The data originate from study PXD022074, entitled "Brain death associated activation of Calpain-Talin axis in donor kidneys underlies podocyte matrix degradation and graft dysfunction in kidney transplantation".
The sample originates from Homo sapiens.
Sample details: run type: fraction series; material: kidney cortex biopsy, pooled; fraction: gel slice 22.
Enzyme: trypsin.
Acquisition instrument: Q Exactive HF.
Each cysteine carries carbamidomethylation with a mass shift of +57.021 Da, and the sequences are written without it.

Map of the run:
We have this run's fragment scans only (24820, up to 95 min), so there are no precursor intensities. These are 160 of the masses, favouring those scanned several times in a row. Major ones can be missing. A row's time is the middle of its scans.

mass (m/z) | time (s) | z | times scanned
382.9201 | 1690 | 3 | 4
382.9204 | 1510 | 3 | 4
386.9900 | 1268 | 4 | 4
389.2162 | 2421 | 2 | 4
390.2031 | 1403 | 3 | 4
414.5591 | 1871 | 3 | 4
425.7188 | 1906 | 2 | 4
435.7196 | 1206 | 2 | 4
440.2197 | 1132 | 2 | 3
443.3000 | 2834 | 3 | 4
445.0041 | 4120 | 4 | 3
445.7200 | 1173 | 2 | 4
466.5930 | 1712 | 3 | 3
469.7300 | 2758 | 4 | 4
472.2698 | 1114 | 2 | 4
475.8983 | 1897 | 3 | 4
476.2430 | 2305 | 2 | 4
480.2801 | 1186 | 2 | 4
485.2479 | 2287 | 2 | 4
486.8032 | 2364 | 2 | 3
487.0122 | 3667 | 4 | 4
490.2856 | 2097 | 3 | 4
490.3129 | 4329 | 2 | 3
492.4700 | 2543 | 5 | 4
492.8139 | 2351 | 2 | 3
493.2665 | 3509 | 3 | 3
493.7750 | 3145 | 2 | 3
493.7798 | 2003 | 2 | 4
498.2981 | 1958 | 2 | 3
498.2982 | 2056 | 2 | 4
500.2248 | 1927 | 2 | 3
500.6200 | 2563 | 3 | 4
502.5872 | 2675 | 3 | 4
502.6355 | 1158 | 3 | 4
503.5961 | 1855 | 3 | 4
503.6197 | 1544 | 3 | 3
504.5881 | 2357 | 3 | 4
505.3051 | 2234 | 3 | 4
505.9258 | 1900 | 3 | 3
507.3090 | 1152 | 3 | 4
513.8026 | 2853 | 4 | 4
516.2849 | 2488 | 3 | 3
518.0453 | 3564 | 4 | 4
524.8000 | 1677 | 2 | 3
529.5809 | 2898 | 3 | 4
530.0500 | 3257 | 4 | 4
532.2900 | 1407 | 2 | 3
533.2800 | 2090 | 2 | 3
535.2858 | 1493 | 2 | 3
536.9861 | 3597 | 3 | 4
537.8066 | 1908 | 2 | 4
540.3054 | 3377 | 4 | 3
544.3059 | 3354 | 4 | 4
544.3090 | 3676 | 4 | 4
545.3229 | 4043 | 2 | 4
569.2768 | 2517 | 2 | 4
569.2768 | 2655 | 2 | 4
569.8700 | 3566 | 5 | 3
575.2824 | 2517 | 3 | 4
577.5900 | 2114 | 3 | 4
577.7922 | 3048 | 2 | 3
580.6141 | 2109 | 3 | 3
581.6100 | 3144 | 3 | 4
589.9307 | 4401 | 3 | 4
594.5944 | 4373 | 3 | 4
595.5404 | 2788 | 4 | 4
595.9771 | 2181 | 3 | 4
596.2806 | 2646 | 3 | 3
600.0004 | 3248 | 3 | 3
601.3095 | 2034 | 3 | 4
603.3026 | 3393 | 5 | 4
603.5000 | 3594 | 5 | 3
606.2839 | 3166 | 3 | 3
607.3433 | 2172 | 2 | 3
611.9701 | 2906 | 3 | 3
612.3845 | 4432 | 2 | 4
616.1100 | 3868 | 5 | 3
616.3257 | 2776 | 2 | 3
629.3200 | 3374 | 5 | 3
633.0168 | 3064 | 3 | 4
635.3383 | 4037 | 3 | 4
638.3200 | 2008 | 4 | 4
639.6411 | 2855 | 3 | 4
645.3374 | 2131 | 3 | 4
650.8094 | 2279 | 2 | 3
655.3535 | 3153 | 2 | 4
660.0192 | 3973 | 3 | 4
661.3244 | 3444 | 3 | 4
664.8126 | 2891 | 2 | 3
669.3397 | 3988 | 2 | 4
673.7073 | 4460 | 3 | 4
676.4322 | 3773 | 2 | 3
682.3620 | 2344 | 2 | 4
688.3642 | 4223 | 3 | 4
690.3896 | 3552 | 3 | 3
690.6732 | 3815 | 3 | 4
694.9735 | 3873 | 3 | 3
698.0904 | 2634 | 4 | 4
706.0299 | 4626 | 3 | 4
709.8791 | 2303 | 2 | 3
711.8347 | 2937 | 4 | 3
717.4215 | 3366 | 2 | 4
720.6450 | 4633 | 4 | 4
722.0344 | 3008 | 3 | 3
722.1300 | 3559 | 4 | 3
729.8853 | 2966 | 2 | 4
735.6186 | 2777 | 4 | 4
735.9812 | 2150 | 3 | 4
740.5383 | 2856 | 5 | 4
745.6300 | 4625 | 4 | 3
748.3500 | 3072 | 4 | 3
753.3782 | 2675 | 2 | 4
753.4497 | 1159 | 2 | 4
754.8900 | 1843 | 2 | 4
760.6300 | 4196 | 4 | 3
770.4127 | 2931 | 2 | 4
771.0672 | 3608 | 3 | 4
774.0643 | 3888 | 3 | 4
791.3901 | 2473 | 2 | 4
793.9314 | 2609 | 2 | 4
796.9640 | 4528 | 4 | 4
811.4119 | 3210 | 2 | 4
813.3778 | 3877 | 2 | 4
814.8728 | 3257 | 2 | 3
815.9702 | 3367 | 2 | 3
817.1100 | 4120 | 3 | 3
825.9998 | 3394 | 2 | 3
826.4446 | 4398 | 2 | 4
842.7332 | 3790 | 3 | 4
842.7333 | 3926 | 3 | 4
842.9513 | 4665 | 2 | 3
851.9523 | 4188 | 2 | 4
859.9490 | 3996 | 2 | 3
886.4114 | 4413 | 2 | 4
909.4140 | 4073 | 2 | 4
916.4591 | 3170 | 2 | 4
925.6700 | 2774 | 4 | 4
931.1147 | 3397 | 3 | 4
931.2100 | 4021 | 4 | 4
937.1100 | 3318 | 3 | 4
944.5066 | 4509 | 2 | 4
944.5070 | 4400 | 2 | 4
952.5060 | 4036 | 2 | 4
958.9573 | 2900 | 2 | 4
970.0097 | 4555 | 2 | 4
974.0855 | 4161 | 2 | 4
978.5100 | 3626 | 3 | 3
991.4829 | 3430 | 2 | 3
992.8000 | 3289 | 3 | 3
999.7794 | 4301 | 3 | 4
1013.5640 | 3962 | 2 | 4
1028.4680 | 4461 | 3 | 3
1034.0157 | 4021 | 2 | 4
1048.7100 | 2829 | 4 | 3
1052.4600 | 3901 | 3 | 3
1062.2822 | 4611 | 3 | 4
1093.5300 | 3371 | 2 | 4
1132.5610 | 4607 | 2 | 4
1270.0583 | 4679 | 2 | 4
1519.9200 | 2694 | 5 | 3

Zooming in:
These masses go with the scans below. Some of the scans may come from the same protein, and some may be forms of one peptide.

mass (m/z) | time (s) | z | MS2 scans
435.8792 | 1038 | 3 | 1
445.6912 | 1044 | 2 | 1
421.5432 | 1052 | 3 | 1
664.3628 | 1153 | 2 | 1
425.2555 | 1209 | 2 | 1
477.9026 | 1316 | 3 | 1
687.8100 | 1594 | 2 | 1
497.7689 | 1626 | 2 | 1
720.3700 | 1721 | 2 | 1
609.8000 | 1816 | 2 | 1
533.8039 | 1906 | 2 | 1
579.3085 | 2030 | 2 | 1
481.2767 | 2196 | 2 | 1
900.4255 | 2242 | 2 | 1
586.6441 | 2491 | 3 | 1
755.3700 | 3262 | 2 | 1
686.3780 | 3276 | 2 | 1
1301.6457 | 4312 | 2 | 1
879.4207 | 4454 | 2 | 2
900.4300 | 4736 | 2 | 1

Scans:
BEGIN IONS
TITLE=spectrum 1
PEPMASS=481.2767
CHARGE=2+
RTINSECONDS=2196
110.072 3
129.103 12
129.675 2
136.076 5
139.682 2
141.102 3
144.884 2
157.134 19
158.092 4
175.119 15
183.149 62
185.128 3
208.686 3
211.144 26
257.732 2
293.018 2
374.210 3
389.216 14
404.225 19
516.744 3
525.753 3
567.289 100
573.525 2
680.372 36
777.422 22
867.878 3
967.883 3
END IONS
Ranking: {"LAPLYASAR": 0.99}
Protein: Leukotriene C4 synthase (LTC4S, Q16873)
Ion assignments:
- 175.119: y1
- 404.225: y4
- 567.289: y5
- 680.372: y6
- 777.422: y7
- 389.216: y7++
- 185.128: b2
- 158.092: y1-NH3
- 157.134: a2
- 183.149: internal PL-CO
- 211.144: internal PL
- 374.210: internal PLY
- 136.076: imm. Y

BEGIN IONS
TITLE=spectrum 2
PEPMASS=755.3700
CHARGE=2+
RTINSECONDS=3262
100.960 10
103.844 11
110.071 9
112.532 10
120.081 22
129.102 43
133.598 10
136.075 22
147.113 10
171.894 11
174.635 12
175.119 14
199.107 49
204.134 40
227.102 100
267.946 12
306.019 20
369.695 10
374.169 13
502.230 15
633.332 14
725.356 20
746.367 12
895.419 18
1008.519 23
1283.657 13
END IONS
Ranking: {"[Delta:H(2)C(2)]-EAFQLFDRTGDGK": 0.90}
Protein: Myosin light polypeptide 6 (MYL6, P60660)
Ion assignments:
- 147.113: y1
- 204.134: y2
- 633.332: y6
- 895.419: y8
- 1008.519: y9
- 1283.657: y11
- 227.102: b2
- 374.169: b3
- 502.230: b4
- 129.102: y1-H2O
- 199.107: a2
- 746.367: precursor-H2O++
- 120.081: imm. F

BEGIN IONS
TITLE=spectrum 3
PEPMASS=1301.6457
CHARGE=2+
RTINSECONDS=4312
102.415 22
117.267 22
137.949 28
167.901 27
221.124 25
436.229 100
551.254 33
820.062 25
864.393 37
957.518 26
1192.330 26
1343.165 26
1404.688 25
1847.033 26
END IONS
Ranking: {"GDLEQLTSLLQNNVNVNAQN[Deamidated]GFGR": 0.60}
Protein: Cyclin-dependent kinase 4 inhibitor C (CDKN2C, P42773), if the peptide is right
Ion assignments:
- 436.229: y4
- 551.254: y5
- 864.393: y8
- 1404.688: y13

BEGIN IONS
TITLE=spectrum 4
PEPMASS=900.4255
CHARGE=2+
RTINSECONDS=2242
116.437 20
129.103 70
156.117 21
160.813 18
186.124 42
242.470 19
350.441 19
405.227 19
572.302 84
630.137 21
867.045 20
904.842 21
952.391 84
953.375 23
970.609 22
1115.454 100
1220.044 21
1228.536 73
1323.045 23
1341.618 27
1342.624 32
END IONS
Ranking: {"TGDGKILYSQCGDVMR": 0.90}
Protein: Myosin light polypeptide 6 (MYL6, P60660)
Ion assignments:
- 405.227: y3
- 952.391: y8
- 1115.454: y9
- 1228.536: y10
- 1341.618: y11
- 572.302: b6
- 186.124: internal GK
- 1342.624: y11 M+1

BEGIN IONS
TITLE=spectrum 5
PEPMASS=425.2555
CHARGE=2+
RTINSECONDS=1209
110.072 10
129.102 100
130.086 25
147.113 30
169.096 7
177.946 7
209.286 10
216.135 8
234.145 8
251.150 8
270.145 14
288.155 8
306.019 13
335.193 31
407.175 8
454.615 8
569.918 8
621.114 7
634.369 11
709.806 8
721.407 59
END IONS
Ranking: {"KSSLVTSK": 0.99}
Protein: Alpha-endosulfine (ENSA, O43768)
Ion assignments:
- 147.113: y1
- 234.145: y2
- 335.193: y3
- 634.369: y6
- 721.407: y7
- 216.135: b2
- 129.102: y1-H2O
- 130.086: y1-NH3
- 270.145: internal SSL-H2O
- 288.155: internal SSL

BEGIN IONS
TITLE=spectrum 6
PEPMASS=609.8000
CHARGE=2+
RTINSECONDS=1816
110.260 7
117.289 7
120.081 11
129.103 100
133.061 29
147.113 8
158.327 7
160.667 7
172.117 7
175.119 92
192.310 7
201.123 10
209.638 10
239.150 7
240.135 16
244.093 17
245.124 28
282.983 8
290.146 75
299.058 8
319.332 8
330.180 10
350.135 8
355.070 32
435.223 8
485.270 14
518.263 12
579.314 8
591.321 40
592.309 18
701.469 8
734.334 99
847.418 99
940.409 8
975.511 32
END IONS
Ranking: {"DQKLSELDDR": 0.99}
Protein: Vesicle-associated membrane protein 3 (VAMP3, Q15836) (or a close relative)
Ion assignments:
- 175.119: y1
- 290.146: y2
- 518.263: y4
- 734.334: y6
- 847.418: y7
- 975.511: y8
- 244.093: b2
- 485.270: b4
- 201.123: internal LS

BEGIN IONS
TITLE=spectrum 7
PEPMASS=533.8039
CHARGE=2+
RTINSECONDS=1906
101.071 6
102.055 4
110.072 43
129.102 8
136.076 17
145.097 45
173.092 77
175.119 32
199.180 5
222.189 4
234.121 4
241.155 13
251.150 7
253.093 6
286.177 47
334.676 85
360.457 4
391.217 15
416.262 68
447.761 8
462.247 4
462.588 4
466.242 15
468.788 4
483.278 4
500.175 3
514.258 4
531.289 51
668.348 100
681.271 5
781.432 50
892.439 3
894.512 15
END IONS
Ranking: {"TALIHDGLAR": 0.99}
Protein: Small ribosomal subunit protein eS12 (RPS12, P25398)
Ion assignments:
- 175.119: y1
- 416.262: y4
- 531.289: y5
- 668.348: y6
- 334.676: y6++
- 781.432: y7
- 391.217: y7++
- 894.512: y8
- 447.761: y8++
- 483.278: y9++
- 173.092: b2
- 286.177: b3
- 514.258: y5-NH3
- 145.097: a2
- 251.150: internal IH
- 253.093: internal HD
- 110.072: imm. H

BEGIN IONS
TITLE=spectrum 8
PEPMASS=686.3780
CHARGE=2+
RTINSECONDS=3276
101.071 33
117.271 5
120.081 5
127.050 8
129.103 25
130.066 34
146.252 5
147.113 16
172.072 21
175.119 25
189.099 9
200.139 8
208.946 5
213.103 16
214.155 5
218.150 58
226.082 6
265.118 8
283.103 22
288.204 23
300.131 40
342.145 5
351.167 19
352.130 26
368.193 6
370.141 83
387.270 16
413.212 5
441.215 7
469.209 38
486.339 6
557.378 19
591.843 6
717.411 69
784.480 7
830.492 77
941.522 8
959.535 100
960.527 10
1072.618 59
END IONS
Ranking: {"GNQLEICAVVLR": 0.99}
Protein: Small ribosomal subunit protein uS3m (MRPS24, Q96EL2)
Ion assignments:
- 175.119: y1
- 288.204: y2
- 387.270: y3
- 486.339: y4
- 557.378: y5
- 717.411: y6
- 830.492: y7
- 959.535: y8
- 1072.618: y9
- 172.072: b2
- 300.131: b3
- 413.212: b4
- 941.522: y8-H2O
- 591.843: y10-H2O++
- 283.103: b3-NH3
- 101.071: imm. Q

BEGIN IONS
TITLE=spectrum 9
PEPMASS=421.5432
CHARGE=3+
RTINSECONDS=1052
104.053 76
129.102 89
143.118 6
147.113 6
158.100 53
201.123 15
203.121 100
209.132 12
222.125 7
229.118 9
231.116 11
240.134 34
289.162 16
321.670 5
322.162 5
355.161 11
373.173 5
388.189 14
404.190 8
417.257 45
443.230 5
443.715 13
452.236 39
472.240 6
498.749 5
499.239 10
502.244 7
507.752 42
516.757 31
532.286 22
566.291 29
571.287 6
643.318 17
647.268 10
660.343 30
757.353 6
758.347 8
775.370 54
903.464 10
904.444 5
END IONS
Ranking: {"MVEKDQDGGRK": 0.99}
Protein: Small ribosomal subunit protein eS19 (RPS19, P39019)
Ion assignments:
- 147.113: y1
- 417.257: y4
- 209.132: y4++
- 532.286: y5
- 660.343: y6
- 775.370: y7
- 388.189: y7++
- 903.464: y8
- 452.236: y8++
- 516.757: y9++
- 566.291: y10++
- 231.116: b2
- 129.102: y1-H2O
- 643.318: y6-NH3
- 321.670: y6-H2O++
- 322.162: y6-NH3++
- 757.353: y7-H2O
- 758.347: y7-NH3
- 443.230: y8-H2O++
- 507.752: y9-H2O++
- 203.121: a2
- 201.123: internal VE-CO
- 229.118: internal VE
- 355.161: internal EKD-H2O
- 373.173: internal EKD
- 472.240: internal VEKD
- 104.053: imm. M

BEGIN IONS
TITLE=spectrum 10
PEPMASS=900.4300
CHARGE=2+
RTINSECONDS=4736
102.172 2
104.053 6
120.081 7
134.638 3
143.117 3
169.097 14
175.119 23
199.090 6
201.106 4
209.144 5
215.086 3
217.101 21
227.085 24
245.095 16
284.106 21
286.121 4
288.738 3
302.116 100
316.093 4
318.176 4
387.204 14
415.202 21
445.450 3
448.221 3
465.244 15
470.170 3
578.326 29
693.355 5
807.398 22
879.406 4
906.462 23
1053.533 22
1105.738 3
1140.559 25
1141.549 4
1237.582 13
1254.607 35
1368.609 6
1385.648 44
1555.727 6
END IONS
Ranking: {"[Acetyl]-AMGIMNSFLNDIFER": 0.85}
Protein: Putative histone H2B type 2-C (H2BC20P, Q6DN03) (or a close relative)
Ion assignments:
- 175.119: y1
- 906.462: y7
- 1053.533: y8
- 1140.559: y9
- 1254.607: y10
- 1385.648: y11
- 245.095: b2
- 302.116: b3
- 415.202: b4
- 1237.582: y10-NH3
- 227.085: b2-H2O
- 284.106: b3-H2O
- 217.101: a2
- 387.204: a4
- 104.053: imm. M
- 120.081: imm. F

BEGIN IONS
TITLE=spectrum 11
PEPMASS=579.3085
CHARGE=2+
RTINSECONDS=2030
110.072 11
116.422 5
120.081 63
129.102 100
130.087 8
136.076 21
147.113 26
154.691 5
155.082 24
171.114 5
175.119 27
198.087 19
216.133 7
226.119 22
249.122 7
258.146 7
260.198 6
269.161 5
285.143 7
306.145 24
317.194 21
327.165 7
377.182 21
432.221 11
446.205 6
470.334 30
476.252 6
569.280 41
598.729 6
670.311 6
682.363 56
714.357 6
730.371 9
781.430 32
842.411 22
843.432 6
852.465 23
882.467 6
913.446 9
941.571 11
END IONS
Ranking: {"TGFAVIHDAAR": 0.99}
Protein: Cyclin-dependent kinase 4 inhibitor C (CDKN2C, P42773)
Ion assignments:
- 175.119: y1
- 317.194: y3
- 432.221: y4
- 569.280: y5
- 285.143: y5++
- 682.363: y6
- 781.430: y7
- 852.465: y8
- 306.145: b3
- 377.182: b4
- 476.252: b5
- 171.114: internal AV
- 110.072: imm. H
- 120.081: imm. F

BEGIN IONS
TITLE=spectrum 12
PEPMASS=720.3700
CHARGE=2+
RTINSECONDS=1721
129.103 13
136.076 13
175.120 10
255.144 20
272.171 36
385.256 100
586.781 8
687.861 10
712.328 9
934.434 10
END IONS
Ranking: no reliable match

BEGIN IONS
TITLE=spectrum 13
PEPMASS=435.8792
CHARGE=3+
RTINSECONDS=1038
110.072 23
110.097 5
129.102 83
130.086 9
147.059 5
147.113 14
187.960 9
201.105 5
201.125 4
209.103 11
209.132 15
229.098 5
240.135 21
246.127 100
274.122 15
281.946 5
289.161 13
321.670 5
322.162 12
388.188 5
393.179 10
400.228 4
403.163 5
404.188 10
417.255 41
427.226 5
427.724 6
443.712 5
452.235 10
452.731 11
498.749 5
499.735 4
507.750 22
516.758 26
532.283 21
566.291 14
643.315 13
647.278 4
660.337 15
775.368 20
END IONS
Compared with scan 9, this peptide measures about 43.01 Da heavier. The peaks in common include that scan's y4++, y5, y6, y7, y7++, y8++, y9++ and y10++. Shifted by that mass: scan 9's b2 to 274.122.
Ranking: {"[Carbamyl]-MVEKDQDGGRK": 0.85}
Protein: Small ribosomal subunit protein eS19 (RPS19, P39019)
Ion assignments:
- 147.113: y1
- 417.255: y4
- 209.132: y4++
- 532.283: y5
- 660.337: y6
- 775.368: y7
- 388.188: y7++
- 452.235: y8++
- 516.758: y9++
- 566.291: y10++
- 274.122: b2
- 403.163: b3
- 129.102: y1-H2O
- 130.086: y1-NH3
- 400.228: y4-NH3
- 643.315: y6-NH3
- 321.670: y6-H2O++
- 322.162: y6-NH3++
- 507.750: y9-H2O++
- 147.059: a1
- 246.127: a2

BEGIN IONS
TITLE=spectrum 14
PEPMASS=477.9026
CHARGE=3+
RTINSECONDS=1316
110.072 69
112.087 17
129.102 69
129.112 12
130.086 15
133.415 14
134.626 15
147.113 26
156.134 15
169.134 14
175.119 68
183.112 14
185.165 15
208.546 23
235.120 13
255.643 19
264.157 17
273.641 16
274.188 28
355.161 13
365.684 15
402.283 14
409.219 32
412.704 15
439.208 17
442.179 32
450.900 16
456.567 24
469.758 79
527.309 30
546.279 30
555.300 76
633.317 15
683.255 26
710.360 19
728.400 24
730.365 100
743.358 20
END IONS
Ranking: {"QRNGVM[Oxidation]PSHFSR": 0.99}
Protein: Small ribosomal subunit protein eS19 (RPS19, P39019)
Ion assignments:
- 175.119: y1
- 409.219: y3
- 546.279: y4
- 273.641: y4++
- 633.317: y5
- 730.365: y6
- 365.684: y6++
- 439.208: y7++
- 555.300: b5
- 527.309: a5
- 456.567: precursor-CH4SO+++
- 110.072: imm. H
- 112.087: imm. R-NH3
- 129.112: imm. R

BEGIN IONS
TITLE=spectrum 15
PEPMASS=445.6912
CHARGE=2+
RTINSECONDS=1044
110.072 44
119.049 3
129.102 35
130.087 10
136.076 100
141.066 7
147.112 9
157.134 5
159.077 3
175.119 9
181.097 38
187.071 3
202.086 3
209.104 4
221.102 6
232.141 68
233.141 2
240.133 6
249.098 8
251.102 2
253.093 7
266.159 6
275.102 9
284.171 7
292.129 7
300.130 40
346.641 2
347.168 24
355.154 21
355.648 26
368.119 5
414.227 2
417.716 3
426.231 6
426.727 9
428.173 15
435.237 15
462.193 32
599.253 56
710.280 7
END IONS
Ranking: {"YQHDDGR": 0.99}
Protein: Glia maturation factor beta (GMFB, P60983)
Ion assignments:
- 175.119: y1
- 232.141: y2
- 347.168: y3
- 462.193: y4
- 599.253: y5
- 300.130: y5++
- 292.129: b2
- 710.280: y6-NH3
- 355.154: y6-H2O++
- 355.648: y6-NH3++
- 275.102: b2-NH3
- 253.093: internal HD
- 368.119: internal HDD
- 110.072: imm. H
- 136.076: imm. Y

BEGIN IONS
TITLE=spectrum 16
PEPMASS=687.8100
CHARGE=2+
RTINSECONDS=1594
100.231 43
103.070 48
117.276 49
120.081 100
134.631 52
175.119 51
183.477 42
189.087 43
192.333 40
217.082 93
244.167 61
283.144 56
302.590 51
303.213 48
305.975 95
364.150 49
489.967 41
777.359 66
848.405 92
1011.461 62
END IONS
Ranking: {"SEFYANEACKR": 0.99}
Protein: Acyl-coenzyme A thioesterase 1 (ACOT1, Q86TX2) (or a close relative)
Ion assignments:
- 175.119: y1
- 303.213: y2
- 777.359: y6
- 848.405: y7
- 1011.461: y8
- 217.082: b2
- 364.150: b3
- 189.087: a2
- 120.081: imm. F

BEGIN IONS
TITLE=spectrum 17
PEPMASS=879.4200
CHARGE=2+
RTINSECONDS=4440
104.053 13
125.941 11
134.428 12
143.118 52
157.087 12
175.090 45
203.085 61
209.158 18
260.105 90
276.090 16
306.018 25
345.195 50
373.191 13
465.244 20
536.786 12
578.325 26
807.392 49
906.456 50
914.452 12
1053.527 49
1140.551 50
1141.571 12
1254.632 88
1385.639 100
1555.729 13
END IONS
Relative to scan 10, the neutral mass is about 42.02 Da lighter. Shared peaks include that scan's y7, y8, y9, y10 and y11. Shifted by that mass: that scan's b4 to 373.191.
Ranking: {"AMGIMNSFLNDIFER": 0.99}
Protein: Putative histone H2B type 2-C (H2BC20P, Q6DN03) (or a close relative)
Ion assignments:
- 906.456: y7
- 1053.527: y8
- 1140.551: y9
- 1254.632: y10
- 1385.639: y11
- 1555.729: y13
- 203.085: b2
- 260.105: b3
- 373.191: b4
- 175.090: a2
- 104.053: imm. M

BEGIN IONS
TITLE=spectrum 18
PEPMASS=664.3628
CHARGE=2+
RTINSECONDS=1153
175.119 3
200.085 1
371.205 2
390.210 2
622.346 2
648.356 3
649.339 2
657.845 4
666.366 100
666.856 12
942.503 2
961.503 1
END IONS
Ranking: unknown

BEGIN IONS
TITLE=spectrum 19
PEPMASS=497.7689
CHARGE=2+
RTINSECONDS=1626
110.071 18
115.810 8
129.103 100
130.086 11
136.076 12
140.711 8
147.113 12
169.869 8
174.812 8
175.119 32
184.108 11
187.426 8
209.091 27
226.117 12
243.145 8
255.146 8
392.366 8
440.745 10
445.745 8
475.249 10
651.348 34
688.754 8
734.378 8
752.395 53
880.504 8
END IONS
Ranking: unassigned

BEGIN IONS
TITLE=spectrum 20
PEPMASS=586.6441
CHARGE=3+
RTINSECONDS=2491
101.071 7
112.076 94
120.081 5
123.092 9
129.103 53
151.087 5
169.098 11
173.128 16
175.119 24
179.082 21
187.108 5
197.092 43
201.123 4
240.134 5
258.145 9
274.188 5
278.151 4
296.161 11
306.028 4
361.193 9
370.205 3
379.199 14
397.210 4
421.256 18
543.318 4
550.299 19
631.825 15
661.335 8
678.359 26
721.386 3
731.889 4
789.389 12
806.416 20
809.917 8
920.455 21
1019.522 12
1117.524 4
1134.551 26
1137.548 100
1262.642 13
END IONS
Ranking: {"[Acetyl]-PGVTVKDVNQQEFVR": 0.99}
Protein: Small ribosomal subunit protein eS19 (RPS19, P39019)
Ion assignments:
- 175.119: y1
- 274.188: y2
- 421.256: y3
- 550.299: y4
- 678.359: y5
- 806.416: y6
- 920.455: y7
- 1019.522: y8
- 1134.551: y9
- 1262.642: y10
- 631.825: y10++
- 731.889: y12++
- 809.917: y14++
- 197.092: b2
- 296.161: b3
- 397.210: b4
- 370.205: b7++
- 661.335: y5-NH3
- 789.389: y6-NH3
- 1117.524: y9-NH3
- 179.082: b2-H2O
- 278.151: b3-H2O
- 379.199: b4-H2O
- 721.386: b7-H2O
- 361.193: b7-H2O++
- 112.076: a1
- 169.098: a2
- 173.128: internal VT-CO
- 201.123: internal VT
- 240.134: internal GVT-H2O
- 258.145: internal GVT
- 101.071: imm. Q
- 120.081: imm. F

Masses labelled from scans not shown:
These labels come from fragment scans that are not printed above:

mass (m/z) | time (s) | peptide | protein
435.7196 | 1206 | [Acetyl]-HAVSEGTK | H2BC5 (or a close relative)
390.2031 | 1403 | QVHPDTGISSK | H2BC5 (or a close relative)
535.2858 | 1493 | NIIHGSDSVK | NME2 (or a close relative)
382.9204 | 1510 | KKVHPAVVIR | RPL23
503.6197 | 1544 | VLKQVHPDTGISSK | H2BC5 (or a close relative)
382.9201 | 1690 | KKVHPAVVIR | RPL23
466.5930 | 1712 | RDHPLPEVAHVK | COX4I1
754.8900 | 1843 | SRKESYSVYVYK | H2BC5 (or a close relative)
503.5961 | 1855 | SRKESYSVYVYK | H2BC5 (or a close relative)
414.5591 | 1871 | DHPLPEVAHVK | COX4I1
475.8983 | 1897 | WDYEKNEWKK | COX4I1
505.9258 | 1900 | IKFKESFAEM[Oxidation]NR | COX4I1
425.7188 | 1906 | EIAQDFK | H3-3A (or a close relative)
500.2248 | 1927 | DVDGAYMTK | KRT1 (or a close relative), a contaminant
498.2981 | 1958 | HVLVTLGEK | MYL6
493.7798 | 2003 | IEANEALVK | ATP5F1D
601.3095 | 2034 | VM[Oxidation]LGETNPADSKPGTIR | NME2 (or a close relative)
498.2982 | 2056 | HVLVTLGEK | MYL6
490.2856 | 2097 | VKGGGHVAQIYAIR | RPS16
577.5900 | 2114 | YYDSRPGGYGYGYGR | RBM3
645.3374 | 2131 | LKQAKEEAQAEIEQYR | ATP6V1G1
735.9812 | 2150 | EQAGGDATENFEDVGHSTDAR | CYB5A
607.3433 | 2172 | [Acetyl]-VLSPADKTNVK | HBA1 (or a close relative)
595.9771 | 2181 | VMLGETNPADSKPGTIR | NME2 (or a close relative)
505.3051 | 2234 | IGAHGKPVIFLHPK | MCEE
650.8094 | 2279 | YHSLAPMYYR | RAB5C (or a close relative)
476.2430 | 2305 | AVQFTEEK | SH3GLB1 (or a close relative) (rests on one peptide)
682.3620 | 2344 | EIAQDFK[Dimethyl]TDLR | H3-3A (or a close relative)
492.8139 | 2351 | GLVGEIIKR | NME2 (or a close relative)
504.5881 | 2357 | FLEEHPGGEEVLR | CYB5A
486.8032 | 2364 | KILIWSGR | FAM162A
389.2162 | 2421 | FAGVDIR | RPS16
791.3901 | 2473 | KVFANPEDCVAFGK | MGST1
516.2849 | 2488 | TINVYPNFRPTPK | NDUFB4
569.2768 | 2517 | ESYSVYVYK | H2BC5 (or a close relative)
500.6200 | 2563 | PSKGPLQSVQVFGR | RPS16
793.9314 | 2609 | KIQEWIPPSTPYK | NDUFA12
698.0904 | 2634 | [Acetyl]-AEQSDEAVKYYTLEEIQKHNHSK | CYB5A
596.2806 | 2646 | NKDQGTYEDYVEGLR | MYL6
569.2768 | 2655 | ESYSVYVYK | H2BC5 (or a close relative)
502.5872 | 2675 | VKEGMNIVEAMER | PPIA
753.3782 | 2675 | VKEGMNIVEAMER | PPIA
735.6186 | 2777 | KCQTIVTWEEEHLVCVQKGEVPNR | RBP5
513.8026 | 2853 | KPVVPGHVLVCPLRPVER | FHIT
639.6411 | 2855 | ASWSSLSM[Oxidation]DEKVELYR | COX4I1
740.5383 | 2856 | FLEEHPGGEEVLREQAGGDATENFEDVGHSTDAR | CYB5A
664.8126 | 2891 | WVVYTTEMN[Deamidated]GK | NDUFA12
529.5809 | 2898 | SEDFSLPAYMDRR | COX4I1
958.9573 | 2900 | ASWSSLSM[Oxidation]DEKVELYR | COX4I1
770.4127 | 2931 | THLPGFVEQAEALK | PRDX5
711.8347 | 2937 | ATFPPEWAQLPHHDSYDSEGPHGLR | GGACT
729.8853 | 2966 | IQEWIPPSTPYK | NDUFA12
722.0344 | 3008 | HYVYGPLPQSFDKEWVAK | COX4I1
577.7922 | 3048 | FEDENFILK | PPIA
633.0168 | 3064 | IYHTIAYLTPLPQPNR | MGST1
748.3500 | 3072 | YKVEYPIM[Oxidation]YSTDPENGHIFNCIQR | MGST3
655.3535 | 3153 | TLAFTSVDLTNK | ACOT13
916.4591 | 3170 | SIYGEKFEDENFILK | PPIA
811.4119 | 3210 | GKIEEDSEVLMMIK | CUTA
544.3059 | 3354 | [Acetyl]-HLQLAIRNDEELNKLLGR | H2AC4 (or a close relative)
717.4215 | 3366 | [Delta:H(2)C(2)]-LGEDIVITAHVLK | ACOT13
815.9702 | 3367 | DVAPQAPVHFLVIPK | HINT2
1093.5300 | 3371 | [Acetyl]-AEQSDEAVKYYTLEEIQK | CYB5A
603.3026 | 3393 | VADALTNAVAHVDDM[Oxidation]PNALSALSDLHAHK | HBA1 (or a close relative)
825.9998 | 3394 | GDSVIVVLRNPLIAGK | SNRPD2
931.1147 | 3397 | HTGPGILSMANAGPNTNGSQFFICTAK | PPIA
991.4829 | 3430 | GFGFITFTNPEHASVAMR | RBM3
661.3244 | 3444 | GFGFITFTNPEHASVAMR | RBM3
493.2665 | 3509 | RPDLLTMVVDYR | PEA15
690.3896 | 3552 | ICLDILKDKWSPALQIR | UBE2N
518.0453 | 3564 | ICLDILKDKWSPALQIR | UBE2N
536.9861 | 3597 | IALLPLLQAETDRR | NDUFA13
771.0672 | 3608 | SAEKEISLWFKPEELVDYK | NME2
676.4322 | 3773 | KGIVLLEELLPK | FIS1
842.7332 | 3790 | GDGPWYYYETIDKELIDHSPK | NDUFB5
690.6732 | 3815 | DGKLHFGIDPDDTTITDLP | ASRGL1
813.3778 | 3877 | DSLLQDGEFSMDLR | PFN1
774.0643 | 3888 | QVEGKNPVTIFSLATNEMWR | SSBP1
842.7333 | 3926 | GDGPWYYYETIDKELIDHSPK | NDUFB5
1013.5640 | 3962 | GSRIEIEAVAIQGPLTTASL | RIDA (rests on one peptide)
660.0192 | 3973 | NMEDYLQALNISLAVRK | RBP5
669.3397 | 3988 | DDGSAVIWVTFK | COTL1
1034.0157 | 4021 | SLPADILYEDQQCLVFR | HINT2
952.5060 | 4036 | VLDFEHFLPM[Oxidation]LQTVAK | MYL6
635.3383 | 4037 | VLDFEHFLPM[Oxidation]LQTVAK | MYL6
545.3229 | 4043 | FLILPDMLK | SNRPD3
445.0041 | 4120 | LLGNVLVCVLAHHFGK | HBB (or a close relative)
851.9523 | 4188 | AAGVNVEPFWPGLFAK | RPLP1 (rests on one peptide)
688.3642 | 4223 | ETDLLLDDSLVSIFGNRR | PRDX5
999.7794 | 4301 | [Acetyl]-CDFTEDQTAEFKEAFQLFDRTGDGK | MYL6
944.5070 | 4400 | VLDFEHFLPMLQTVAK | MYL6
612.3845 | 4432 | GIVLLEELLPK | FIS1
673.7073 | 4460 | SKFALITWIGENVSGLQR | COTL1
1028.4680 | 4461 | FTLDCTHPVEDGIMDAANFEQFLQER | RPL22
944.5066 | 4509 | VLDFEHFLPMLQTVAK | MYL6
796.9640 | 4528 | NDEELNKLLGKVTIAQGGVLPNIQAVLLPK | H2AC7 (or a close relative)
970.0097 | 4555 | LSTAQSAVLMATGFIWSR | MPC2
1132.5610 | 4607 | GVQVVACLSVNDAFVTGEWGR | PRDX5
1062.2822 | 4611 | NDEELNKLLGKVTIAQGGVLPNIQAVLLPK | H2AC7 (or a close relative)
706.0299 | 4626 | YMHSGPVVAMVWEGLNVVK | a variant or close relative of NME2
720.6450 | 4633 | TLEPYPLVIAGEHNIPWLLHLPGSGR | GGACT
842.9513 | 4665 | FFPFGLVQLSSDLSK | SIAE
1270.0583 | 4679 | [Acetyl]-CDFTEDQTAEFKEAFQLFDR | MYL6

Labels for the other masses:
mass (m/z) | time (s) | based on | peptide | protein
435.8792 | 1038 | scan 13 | [Carbamyl]-MVEKDQDGGRK | RPS19
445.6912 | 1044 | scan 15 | YQHDDGR | GMFB
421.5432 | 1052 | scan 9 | MVEKDQDGGRK | RPS19
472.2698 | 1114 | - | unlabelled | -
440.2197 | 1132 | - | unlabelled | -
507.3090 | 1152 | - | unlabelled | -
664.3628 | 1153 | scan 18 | unlabelled | -
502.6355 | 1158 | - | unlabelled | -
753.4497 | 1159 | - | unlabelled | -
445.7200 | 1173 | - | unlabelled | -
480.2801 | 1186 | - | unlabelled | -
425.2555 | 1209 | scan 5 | KSSLVTSK | ENSA
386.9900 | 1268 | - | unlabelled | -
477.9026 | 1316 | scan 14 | QRNGVM[Oxidation]PSHFSR | RPS19
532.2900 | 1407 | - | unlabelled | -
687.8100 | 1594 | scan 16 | SEFYANEACKR | ACOT1 (or a close relative)
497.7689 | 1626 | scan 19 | unlabelled | -
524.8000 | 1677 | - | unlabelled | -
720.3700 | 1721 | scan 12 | unlabelled | -
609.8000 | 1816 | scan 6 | DQKLSELDDR | VAMP3 (or a close relative)
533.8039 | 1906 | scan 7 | TALIHDGLAR | RPS12
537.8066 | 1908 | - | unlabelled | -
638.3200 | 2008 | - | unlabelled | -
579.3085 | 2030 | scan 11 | TGFAVIHDAAR | CDKN2C
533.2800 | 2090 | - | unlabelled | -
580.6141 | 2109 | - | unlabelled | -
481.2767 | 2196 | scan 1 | LAPLYASAR | LTC4S
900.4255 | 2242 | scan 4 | TGDGKILYSQCGDVMR | MYL6
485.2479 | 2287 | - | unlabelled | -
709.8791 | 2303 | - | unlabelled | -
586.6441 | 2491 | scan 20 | [Acetyl]-PGVTVKDVNQQEFVR | RPS19
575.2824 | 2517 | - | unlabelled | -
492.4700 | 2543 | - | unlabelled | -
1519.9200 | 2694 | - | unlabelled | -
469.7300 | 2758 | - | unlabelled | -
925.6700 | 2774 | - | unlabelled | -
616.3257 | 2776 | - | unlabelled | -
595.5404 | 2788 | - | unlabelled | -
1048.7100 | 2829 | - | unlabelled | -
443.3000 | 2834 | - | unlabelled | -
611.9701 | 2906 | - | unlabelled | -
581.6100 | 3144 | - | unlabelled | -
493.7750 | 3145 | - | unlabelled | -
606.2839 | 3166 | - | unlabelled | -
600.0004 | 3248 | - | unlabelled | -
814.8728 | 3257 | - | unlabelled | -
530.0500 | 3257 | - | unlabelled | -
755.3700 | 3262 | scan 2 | [Delta:H(2)C(2)]-EAFQLFDRTGDGK | MYL6
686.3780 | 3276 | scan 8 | GNQLEICAVVLR | MRPS24
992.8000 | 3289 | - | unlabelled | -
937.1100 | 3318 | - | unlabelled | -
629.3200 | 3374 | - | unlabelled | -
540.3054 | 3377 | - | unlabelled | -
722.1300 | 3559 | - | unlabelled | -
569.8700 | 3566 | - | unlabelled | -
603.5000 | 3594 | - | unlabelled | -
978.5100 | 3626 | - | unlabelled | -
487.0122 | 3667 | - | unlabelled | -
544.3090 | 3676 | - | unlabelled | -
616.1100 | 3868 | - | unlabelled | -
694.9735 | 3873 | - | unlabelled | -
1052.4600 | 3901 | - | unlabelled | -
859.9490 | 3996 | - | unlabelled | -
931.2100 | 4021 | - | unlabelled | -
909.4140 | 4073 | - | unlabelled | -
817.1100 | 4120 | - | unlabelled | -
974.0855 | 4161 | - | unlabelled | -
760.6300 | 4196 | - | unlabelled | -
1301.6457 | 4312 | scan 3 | GDLEQLTSLLQNNVNVNAQN[Deamidated]GFGR (uncertain) | CDKN2C, if the peptide is right
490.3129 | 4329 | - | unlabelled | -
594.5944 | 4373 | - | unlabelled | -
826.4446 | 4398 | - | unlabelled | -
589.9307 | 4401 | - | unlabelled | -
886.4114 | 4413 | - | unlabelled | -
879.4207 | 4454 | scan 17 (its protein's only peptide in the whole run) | AMGIMNSFLNDIFER | H2BC20P (or a close relative) (rests on one peptide)
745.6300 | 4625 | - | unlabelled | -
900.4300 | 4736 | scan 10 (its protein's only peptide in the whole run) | [Acetyl]-AMGIMNSFLNDIFER | H2BC20P (or a close relative) (rests on one peptide)

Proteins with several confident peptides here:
- Scans 2 and 4: 2 peptides of Myosin light polypeptide 6 (MYL6, P60660). These scans cover residues 14-37 of its 151 residues.
- Scans 9, 13, 14 and 20: 3 peptides of Small ribosomal subunit protein eS19 (RPS19, P39019). These scans cover residues 2-16, 83-94 and 112-122 of its 145 residues.